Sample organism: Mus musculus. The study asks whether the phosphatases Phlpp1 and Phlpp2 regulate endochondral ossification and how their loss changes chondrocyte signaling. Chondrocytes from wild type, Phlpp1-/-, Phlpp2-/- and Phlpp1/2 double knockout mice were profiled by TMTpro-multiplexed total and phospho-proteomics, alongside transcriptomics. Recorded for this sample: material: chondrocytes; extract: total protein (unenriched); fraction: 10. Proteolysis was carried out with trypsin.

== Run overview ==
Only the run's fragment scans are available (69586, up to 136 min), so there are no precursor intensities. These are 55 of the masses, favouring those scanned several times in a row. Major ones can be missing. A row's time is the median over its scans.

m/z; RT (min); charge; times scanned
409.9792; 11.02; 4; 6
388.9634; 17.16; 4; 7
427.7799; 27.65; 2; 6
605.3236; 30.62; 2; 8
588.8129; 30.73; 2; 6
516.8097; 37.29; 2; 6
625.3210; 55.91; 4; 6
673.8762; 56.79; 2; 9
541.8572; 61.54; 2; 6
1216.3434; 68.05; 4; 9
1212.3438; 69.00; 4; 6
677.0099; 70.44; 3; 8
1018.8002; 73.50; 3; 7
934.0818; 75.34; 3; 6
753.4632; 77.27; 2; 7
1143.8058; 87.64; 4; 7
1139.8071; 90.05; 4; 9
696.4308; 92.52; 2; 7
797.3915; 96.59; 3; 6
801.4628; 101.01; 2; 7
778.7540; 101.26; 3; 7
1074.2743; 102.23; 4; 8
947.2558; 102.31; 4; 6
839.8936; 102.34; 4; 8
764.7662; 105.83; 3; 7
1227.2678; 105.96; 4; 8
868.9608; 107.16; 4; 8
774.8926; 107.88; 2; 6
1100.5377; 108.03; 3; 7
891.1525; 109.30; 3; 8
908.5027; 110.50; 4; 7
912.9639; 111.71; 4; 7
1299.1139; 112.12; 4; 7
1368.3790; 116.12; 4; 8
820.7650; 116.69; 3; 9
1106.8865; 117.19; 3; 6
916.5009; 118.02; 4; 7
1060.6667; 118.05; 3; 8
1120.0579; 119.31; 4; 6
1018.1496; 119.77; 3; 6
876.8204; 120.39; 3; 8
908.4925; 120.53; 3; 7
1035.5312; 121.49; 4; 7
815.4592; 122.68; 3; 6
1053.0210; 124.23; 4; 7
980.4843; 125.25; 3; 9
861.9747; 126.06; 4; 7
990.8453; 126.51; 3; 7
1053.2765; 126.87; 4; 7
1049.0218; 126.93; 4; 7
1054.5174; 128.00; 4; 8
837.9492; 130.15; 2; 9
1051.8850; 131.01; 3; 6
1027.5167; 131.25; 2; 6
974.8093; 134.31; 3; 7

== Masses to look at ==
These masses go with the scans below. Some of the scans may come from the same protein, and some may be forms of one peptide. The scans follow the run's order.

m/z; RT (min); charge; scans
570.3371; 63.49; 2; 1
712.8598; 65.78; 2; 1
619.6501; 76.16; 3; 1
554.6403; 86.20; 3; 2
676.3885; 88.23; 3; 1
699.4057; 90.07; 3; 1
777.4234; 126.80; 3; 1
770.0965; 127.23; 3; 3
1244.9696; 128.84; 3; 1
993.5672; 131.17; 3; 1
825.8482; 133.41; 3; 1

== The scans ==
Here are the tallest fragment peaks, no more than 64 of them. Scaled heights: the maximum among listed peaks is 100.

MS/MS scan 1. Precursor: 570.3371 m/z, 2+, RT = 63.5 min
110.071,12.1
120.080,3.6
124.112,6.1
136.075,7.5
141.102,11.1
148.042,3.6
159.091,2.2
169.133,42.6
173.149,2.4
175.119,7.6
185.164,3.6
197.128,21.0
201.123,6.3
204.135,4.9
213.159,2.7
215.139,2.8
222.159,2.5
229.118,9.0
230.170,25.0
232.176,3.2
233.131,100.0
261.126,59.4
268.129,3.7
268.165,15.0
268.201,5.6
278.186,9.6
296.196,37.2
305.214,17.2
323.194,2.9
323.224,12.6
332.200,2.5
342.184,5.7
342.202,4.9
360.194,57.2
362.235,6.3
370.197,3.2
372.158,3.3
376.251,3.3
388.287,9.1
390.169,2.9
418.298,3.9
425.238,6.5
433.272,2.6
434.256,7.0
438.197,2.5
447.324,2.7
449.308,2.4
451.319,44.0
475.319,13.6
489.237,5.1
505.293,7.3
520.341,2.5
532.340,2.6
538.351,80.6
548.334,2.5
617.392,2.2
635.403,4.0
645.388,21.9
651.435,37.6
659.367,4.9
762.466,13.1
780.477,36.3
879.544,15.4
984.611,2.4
Leading candidate: M[Oxidation]LVELSK[TMTpro]
Confidence in the match: 99%
Lower-ranked matches: n/a
Source protein: T-complex protein 1 subunit delta (Cct4, P80315)
Interpreted peaks:
m/z 451.319: y1+
m/z 538.351: y2+
m/z 651.435: y3+
m/z 780.477: y4+
m/z 879.544: y5+
m/z 261.126: b2+
m/z 360.194: b3+
m/z 489.237: b4+
m/z 520.341: y2-H2O+
m/z 762.466: y4-H2O+
m/z 197.128: b2-CH4SO+
m/z 296.196: b3-CH4SO+
m/z 342.184: b3-H2O+
m/z 425.238: b4-CH4SO+
m/z 233.131: a2+
m/z 332.200: a3+
m/z 185.164: internal LV-CO
m/z 201.123: internal LS
m/z 213.159: internal LV
m/z 229.118: internal VE
m/z 342.202: internal LVE
m/z 305.214: tag ion

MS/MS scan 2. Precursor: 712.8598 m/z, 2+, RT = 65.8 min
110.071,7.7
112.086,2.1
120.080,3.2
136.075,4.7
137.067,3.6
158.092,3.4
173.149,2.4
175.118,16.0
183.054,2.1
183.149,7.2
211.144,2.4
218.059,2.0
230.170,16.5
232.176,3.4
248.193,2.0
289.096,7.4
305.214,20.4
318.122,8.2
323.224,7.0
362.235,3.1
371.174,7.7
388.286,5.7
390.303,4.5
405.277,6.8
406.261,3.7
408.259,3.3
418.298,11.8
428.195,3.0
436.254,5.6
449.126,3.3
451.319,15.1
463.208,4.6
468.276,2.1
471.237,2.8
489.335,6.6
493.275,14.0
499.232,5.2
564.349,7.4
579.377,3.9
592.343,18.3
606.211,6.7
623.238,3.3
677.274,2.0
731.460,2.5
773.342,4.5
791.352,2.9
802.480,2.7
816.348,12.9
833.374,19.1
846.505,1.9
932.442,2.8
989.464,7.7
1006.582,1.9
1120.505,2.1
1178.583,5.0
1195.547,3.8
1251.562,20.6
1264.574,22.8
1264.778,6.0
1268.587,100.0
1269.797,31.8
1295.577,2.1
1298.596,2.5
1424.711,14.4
Leading candidate: [TMTpro]-MGVPIC[Carbamidomethyl]GAC[Carbamidomethyl]R
Confidence in the match: 99%
Lower-ranked matches: n/a
Source protein: LIM and senescent cell antigen-like-containing domain protein 1 (Lims1, Q99JW4)
Interpreted peaks:
m/z 175.118: y1+
m/z 463.208: y4+
m/z 623.238: y5+
m/z 833.374: y7+
m/z 932.442: y8+
m/z 989.464: y9+
m/z 436.254: b1+
m/z 493.275: b2+
m/z 592.343: b3+
m/z 802.480: b5+
m/z 158.092: y1-NH3+
m/z 318.122: y2-NH3+
m/z 606.211: y5-NH3+
m/z 816.348: y7-NH3+
m/z 408.259: a1+
m/z 564.349: a3+
m/z 1424.711: p+
m/z 289.096: internal C[Carbamidomethyl]GA
m/z 371.174: internal PIC[Carbamidomethyl]
m/z 428.195: internal PIC[Carbamidomethyl]G
m/z 449.126: internal C[Carbamidomethyl]GAC[Carbamidomethyl]
m/z 499.232: internal PIC[Carbamidomethyl]GA
m/z 112.086: imm R-NH3
m/z 305.214: tag ion

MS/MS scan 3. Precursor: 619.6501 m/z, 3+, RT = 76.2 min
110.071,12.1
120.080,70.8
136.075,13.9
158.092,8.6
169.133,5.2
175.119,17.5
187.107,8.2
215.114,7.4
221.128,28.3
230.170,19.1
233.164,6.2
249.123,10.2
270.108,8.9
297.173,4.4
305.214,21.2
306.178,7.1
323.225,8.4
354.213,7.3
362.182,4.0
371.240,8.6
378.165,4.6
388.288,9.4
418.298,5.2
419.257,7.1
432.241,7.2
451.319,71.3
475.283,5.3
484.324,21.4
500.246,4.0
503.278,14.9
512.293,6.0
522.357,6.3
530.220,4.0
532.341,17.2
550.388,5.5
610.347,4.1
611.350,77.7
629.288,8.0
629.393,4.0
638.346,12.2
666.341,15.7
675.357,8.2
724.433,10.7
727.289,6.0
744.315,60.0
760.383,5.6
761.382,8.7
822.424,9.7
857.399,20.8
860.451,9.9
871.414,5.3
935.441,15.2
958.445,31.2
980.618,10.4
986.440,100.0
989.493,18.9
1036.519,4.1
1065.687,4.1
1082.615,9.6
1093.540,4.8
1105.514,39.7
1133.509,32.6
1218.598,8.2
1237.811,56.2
Leading candidate: DVEREDIEFIC[Carbamidomethyl]K[TMTpro]
Confidence in the match: 99%
Lower-ranked matches: n/a
Source protein: T-complex protein 1 subunit delta (Cct4, P80315)
Interpreted peaks:
m/z 451.319: y1+
m/z 611.350: y2+
m/z 306.178: y2++
m/z 724.433: y3+
m/z 500.246: b4+
m/z 629.288: b5+
m/z 744.315: b6+
m/z 857.399: b7+
m/z 986.440: b8+
m/z 1133.509: b9+
m/z 727.289: b6-NH3+
m/z 187.107: a2+
m/z 958.445: a8+
m/z 1105.514: a9+
m/z 530.220: internal ERED
m/z 120.080: imm F
m/z 305.214: tag ion

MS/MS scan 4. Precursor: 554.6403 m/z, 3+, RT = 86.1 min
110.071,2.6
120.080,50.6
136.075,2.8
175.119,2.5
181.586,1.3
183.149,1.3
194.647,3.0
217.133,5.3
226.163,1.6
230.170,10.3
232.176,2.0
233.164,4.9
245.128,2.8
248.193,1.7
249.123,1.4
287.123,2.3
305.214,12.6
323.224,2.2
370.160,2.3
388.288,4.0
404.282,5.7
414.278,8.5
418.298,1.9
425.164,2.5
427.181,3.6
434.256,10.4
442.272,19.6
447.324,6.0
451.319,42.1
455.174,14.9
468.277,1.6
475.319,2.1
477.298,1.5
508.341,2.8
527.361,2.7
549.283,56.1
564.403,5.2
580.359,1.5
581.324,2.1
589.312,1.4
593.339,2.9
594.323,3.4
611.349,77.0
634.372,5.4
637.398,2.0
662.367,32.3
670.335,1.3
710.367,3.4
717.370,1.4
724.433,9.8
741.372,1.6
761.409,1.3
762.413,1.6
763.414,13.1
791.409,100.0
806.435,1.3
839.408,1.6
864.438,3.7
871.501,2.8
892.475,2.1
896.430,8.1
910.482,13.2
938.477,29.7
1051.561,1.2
Compared with scan 3, this peptide measures about 195.03 Da lighter. Recurring here: that scan's y1+, y2+ and y3+. Shifted by that mass: scan 3's b5+ to 434.256 (b1+ here), b6+ to 549.283 (b2+ here), b7+ to 662.367 (b3+ here), b8+ to 791.409 (b4+ here), b9+ to 938.477 (b5+ here).
Leading candidate: [TMTpro]-EDIEFIC[Carbamidomethyl]K[TMTpro]
Confidence in the match: 99%
Lower-ranked matches: n/a
Source protein: T-complex protein 1 subunit delta (Cct4, P80315)
Interpreted peaks:
m/z 451.319: y1+
m/z 226.163: y1++
m/z 611.349: y2+
m/z 724.433: y3+
m/z 871.501: y4+
m/z 434.256: b1+
m/z 549.283: b2+
m/z 662.367: b3+
m/z 791.409: b4+
m/z 938.477: b5+
m/z 1051.561: b6+
m/z 593.339: y2-H2O+
m/z 594.323: y2-NH3+
m/z 634.372: a3+
m/z 763.414: a4+
m/z 910.482: a5+
m/z 120.080: imm F
m/z 305.214: tag ion

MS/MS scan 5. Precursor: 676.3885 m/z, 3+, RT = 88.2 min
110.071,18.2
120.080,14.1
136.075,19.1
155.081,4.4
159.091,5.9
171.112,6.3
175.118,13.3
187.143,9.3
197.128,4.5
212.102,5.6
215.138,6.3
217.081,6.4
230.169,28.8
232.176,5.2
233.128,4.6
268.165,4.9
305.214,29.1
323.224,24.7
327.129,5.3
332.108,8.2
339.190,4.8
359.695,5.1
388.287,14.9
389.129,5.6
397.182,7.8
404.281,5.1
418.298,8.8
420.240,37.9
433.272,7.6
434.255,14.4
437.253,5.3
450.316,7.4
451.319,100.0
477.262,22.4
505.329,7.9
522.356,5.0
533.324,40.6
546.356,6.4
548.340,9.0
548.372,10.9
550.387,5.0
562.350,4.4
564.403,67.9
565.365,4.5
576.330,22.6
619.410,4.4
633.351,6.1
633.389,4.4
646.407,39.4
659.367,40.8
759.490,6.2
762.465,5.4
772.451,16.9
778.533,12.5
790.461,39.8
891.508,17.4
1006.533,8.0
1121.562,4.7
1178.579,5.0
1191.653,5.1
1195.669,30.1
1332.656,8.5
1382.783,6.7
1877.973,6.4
Leading candidate: [TMTpro]-GDVTITN[Deamidated]DGATILK[TMTpro]
Confidence in the match: 98%
Lower-ranked matches: n/a
Source protein: T-complex protein 1 subunit delta (Cct4, P80315) (or a close relative)
Interpreted peaks:
m/z 451.319: y1+
m/z 564.403: y2+
m/z 778.533: y4+
m/z 477.262: b2+
m/z 576.330: b3+
m/z 790.461: b5+
m/z 891.508: b6+
m/z 1006.533: b7+
m/z 1121.562: b8+
m/z 1178.579: b9+
m/z 659.367: b4-H2O+
m/z 772.451: b5-H2O+
m/z 1332.656: b11-H2O+
m/z 548.340: a3+
m/z 762.465: a5+
m/z 187.143: internal TI-CO
m/z 197.128: internal TI-H2O
m/z 215.138: internal TI
m/z 217.081: internal TN[Deamidated]
m/z 332.108: internal TN[Deamidated]D
m/z 389.129: internal TN[Deamidated]DG
m/z 305.214: tag ion

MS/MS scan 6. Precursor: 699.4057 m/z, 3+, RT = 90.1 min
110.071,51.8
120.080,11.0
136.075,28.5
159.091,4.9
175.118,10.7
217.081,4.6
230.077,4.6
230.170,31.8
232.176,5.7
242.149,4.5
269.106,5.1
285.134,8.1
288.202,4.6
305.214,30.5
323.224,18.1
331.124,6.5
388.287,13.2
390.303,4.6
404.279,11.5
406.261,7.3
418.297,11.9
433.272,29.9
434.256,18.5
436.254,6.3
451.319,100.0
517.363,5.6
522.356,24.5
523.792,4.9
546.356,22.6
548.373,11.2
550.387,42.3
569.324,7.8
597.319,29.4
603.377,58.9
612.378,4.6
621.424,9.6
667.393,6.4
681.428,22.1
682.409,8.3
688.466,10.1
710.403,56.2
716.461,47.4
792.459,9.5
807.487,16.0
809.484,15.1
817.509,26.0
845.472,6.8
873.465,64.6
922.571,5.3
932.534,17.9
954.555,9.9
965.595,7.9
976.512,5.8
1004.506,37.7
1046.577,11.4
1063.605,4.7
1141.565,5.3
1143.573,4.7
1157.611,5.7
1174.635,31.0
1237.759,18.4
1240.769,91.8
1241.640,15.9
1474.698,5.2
Leading candidate: [TMTpro]-QLGLTDNQIQMVK[TMTpro]
Confidence in the match: 99%
Lower-ranked matches: n/a
Source protein: Tumor necrosis factor receptor superfamily member 10B (Tnfrsf10b, Q9QZM4)
Interpreted peaks:
m/z 451.319: y1+
m/z 550.387: y2+
m/z 681.428: y3+
m/z 809.484: y4+
m/z 922.571: y5+
m/z 433.272: b1+
m/z 546.356: b2+
m/z 603.377: b3+
m/z 716.461: b4+
m/z 817.509: b5+
m/z 932.534: b6+
m/z 1046.577: b7+
m/z 1174.635: b8+
m/z 792.459: y4-NH3+
m/z 1157.611: b8-NH3+
m/z 688.466: a4+
m/z 331.124: internal TDN
m/z 305.214: tag ion
Further peaks fit a co-eluting peptide: [TMTpro]-EYIYMHFGEVAK[TMTpro] (3+), giving y2+ 522.356, b2+ 597.319, y3+ 621.424, b3+ 710.403, y5+ 807.487, b4+ 873.465, y6+ 954.555, b5+ 1004.506, b6+ 1141.565, b9+ 1474.698

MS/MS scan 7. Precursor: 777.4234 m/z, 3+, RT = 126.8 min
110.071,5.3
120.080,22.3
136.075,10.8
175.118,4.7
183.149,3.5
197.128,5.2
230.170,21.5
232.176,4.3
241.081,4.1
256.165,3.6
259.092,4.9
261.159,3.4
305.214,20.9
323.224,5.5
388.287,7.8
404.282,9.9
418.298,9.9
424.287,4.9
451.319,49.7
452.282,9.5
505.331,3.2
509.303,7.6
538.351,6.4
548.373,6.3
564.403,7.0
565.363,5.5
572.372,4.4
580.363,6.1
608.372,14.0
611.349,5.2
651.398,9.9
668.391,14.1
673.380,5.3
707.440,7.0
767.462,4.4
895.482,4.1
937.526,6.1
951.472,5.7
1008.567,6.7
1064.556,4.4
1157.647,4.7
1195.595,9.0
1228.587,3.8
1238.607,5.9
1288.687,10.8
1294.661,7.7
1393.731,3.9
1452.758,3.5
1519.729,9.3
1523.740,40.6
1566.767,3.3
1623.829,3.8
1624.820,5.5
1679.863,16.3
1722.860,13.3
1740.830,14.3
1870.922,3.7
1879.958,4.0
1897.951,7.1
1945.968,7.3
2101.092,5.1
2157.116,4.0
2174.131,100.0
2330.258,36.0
Leading candidate: [TMTpro]-FGVVTEVVMIYDAEK[TMTpro] with a sodium ion in place of a proton (+21.982 Da); the site is not settled
Confidence in the match: 90%
Lower-ranked matches: n/a
Source protein: DAZ-associated protein 1 (Dazap1, Q9JII5)
Interpreted peaks:
m/z 451.319: y1+
m/z 580.363: y2+
m/z 651.398: y3+
m/z 951.472: y5+
m/z 1064.556: y6+
m/z 1195.595: y7+
m/z 1294.661: y8+
m/z 1393.731: y9+
m/z 1623.829: y11+
m/z 452.282: b1+
m/z 509.303: b2+
m/z 608.372: b3+
m/z 707.440: b4+
m/z 937.526: b6+
m/z 1679.863: b12+
m/z 1879.958: b14+
m/z 424.287: a1+
m/z 2330.258: p+
m/z 256.165: internal GVV
m/z 120.080: imm F
m/z 136.075: imm Y
m/z 305.214: tag ion
m/z 1624.820: y11+ isotope

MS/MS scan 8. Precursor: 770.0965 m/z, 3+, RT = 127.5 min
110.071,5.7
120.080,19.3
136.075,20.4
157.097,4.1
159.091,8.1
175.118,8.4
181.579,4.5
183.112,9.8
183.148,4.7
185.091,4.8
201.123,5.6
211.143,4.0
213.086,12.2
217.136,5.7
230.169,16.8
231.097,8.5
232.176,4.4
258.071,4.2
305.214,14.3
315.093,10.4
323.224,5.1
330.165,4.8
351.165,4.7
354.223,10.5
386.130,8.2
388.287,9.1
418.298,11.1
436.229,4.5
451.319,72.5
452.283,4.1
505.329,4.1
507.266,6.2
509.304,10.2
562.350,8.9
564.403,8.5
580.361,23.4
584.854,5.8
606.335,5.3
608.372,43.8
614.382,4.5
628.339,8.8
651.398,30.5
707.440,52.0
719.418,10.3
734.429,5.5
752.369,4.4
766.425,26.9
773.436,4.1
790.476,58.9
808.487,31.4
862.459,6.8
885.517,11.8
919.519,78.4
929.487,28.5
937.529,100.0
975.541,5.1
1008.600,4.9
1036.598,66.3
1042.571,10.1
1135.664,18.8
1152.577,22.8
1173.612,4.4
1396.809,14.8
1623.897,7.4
Against scan 7, the neutral mass is about 21.98 Da lighter. The peaks in common include scan 7's b1+, b2+, b3+, b4+, b6+, y1+, y2+ and y3+. Moved by the same mass: scan 7's y5+ to 929.487, y6+ to 1042.571, y7+ to 1173.612.
Leading candidate: [TMTpro]-FGVVTEVVMIYDAEK[TMTpro]
Confidence in the match: 99%
Lower-ranked matches: n/a
Source protein: DAZ-associated protein 1 (Dazap1, Q9JII5)
Interpreted peaks:
m/z 451.319: y1+
m/z 580.361: y2+
m/z 651.398: y3+
m/z 766.425: y4+
m/z 929.487: y5+
m/z 1042.571: y6+
m/z 1173.612: y7+
m/z 452.283: b1+
m/z 509.304: b2+
m/z 608.372: b3+
m/z 707.440: b4+
m/z 808.487: b5+
m/z 937.529: b6+
m/z 1036.598: b7+
m/z 1135.664: b8+
m/z 562.350: y2-H2O+
m/z 790.476: b5-H2O+
m/z 919.519: b6-H2O+
m/z 1008.600: a7+
m/z 157.097: internal GV
m/z 183.112: internal VT-H2O
m/z 201.123: internal VT
m/z 213.086: internal TE-H2O
m/z 231.097: internal TE
m/z 330.165: internal VTE
m/z 507.266: internal VMIY
m/z 120.080: imm F
m/z 136.075: imm Y
m/z 305.214: tag ion

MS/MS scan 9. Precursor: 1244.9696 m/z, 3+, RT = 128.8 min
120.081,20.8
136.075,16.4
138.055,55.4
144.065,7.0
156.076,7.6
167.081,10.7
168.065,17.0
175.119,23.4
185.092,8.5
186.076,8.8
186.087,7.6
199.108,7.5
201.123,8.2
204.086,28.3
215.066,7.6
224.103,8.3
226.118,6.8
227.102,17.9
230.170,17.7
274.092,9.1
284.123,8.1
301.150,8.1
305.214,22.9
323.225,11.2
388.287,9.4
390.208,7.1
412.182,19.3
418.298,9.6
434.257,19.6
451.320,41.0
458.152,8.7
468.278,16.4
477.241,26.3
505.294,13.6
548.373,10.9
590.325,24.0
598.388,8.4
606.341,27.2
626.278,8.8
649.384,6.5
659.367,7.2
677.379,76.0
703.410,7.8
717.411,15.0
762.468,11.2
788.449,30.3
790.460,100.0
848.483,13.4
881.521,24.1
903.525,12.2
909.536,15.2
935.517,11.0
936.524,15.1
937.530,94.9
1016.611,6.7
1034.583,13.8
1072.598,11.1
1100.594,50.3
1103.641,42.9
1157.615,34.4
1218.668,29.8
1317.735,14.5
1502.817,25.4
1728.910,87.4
Leading candidate: [TMTpro]-EATALFYGPSMSSSGTLPEGQVDSLLSIISSQR
Confidence in the match: 99%
Lower-ranked matches: n/a
Source protein: Protein CASP (Cux1, P70403)
Interpreted peaks:
m/z 175.119: y1+
m/z 390.208: y3+
m/z 477.241: y4+
m/z 590.325: y5+
m/z 703.410: y6+
m/z 903.525: y8+
m/z 1016.611: y9+
m/z 1103.641: y10+
m/z 1218.668: y11+
m/z 1317.735: y12+
m/z 659.367: y12++
m/z 1502.817: y14+
m/z 1728.910: y16+
m/z 434.257: b1+
m/z 505.294: b2+
m/z 606.341: b3+
m/z 677.379: b4+
m/z 790.460: b5+
m/z 937.530: b6+
m/z 1100.594: b7+
m/z 1157.615: b8+
m/z 649.384: a4+
m/z 762.468: a5+
m/z 909.536: a6+
m/z 1072.598: a7+
m/z 167.081: internal PS-H2O
m/z 185.092: internal PS
m/z 186.087: internal GQ
m/z 199.108: internal PE-CO
m/z 201.123: internal SL
m/z 227.102: internal PE
m/z 284.123: internal PEG
m/z 412.182: internal PEGQ
m/z 626.278: internal PEGQVD
m/z 120.081: imm F
m/z 136.075: imm Y
m/z 305.214: tag ion

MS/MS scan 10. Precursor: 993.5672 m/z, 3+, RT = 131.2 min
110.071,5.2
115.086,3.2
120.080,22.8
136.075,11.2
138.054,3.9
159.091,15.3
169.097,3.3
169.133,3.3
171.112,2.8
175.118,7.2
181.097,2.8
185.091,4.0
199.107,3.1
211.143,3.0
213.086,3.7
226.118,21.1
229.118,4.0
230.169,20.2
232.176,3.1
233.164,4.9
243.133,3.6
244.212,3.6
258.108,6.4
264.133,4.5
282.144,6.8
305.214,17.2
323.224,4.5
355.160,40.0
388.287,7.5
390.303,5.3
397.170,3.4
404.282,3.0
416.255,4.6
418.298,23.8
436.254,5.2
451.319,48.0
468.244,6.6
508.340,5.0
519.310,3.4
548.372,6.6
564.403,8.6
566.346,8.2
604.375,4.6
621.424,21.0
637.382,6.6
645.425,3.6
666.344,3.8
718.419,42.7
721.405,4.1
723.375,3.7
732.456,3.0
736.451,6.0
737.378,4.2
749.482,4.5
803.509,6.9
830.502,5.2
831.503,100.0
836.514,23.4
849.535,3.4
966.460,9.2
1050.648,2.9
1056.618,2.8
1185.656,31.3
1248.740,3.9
Leading candidate: [TMTpro]-LWNLPQELFAVDPTTISQGLK[TMTpro]
Confidence in the match: 99%
Lower-ranked matches: n/a
Source protein: Dual specificity protein phosphatase 12 (Dusp12, Q9D0T2)
Interpreted peaks:
m/z 451.319: y1+
m/z 564.403: y2+
m/z 621.424: y3+
m/z 749.482: y4+
m/z 836.514: y5+
m/z 1050.648: y7+
m/z 1248.740: y9+
m/z 418.298: b1+
m/z 604.375: b2+
m/z 718.419: b3+
m/z 831.503: b4+
m/z 1056.618: b6+
m/z 1185.656: b7+
m/z 732.456: y4-NH3+
m/z 390.303: a1+
m/z 803.509: a4+
m/z 171.112: internal AV
m/z 181.097: internal PT-H2O
m/z 185.091: internal DP-CO
m/z 199.107: internal PT
m/z 211.143: internal LP
m/z 213.086: internal DP
m/z 226.118: internal PQ
m/z 243.133: internal EL
m/z 258.108: internal QE
m/z 355.160: internal PQE
m/z 468.244: internal LPQE
m/z 120.080: imm F
m/z 159.091: imm W
m/z 305.214: tag ion

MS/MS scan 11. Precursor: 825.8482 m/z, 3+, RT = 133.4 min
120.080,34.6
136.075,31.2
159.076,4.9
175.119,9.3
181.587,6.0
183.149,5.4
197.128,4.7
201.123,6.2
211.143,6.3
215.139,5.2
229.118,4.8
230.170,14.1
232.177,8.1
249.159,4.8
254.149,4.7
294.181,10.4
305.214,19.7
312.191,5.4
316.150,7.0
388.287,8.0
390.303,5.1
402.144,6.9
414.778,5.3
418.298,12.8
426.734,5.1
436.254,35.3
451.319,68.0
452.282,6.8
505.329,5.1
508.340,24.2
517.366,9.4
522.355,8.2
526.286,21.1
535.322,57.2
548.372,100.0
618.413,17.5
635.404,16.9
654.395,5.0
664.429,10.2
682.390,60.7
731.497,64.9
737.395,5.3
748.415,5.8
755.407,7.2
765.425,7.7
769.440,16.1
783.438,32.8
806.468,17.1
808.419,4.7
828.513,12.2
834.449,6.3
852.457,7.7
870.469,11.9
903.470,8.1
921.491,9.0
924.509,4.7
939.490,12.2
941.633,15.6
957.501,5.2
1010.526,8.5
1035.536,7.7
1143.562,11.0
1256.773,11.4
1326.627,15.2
Leading candidate: [TMTpro]-LSILPITVDILVETGVGK[TMTpro]
Confidence in the match: 99%
Lower-ranked matches: n/a
Source protein: Elongin-A (Eloa, Q8CB77)
Interpreted peaks:
m/z 451.319: y1+
m/z 508.340: y2+
m/z 664.429: y4+
m/z 418.298: b1+
m/z 505.329: b2+
m/z 618.413: b3+
m/z 731.497: b4+
m/z 941.633: b6+
m/z 1256.773: b9+
m/z 390.303: a1+
m/z 294.181: internal PIT-H2O
m/z 312.191: internal PIT
m/z 316.150: internal TVD
m/z 526.286: internal PITVD
m/z 305.214: tag ion

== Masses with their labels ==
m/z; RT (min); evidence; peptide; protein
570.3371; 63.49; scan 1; M[Oxidation]LVELSK[TMTpro]; Cct4
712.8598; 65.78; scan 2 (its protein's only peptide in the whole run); [TMTpro]-MGVPIC[Carbamidomethyl]GAC[Carbamidomethyl]R; Lims1 (rests on one peptide)
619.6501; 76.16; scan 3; DVEREDIEFIC[Carbamidomethyl]K[TMTpro]; Cct4
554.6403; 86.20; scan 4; [TMTpro]-EDIEFIC[Carbamidomethyl]K[TMTpro]; Cct4
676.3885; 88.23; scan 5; [TMTpro]-GDVTITN[Deamidated]DGATILK[TMTpro]; Cct4 (or a close relative)
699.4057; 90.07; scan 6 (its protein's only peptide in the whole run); [TMTpro]-QLGLTDNQIQMVK[TMTpro]; Tnfrsf10b (rests on one peptide)
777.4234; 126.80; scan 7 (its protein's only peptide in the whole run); [TMTpro]-FGVVTEVVMIYDAEK[TMTpro] + a sodium ion in place of a proton (+21.982 Da) (site open); Dazap1 (rests on one peptide)
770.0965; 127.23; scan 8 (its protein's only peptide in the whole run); [TMTpro]-FGVVTEVVMIYDAEK[TMTpro]; Dazap1 (rests on one peptide)
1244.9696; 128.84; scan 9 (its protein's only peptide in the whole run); [TMTpro]-EATALFYGPSMSSSGTLPEGQVDSLLSIISSQR; Cux1 (rests on one peptide)
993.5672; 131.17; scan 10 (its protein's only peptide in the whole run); [TMTpro]-LWNLPQELFAVDPTTISQGLK[TMTpro]; Dusp12 (rests on one peptide)
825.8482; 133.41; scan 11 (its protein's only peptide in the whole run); [TMTpro]-LSILPITVDILVETGVGK[TMTpro]; Eloa (rests on one peptide)

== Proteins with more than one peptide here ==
- Scans 1, 3, 4 and 5: 4 peptides of T-complex protein 1 subunit delta (Cct4, P80315). These scans cover residues 66-79, 90-96 and 327-338 of its 539 residues. 1 of the peptides could also come from a close relative.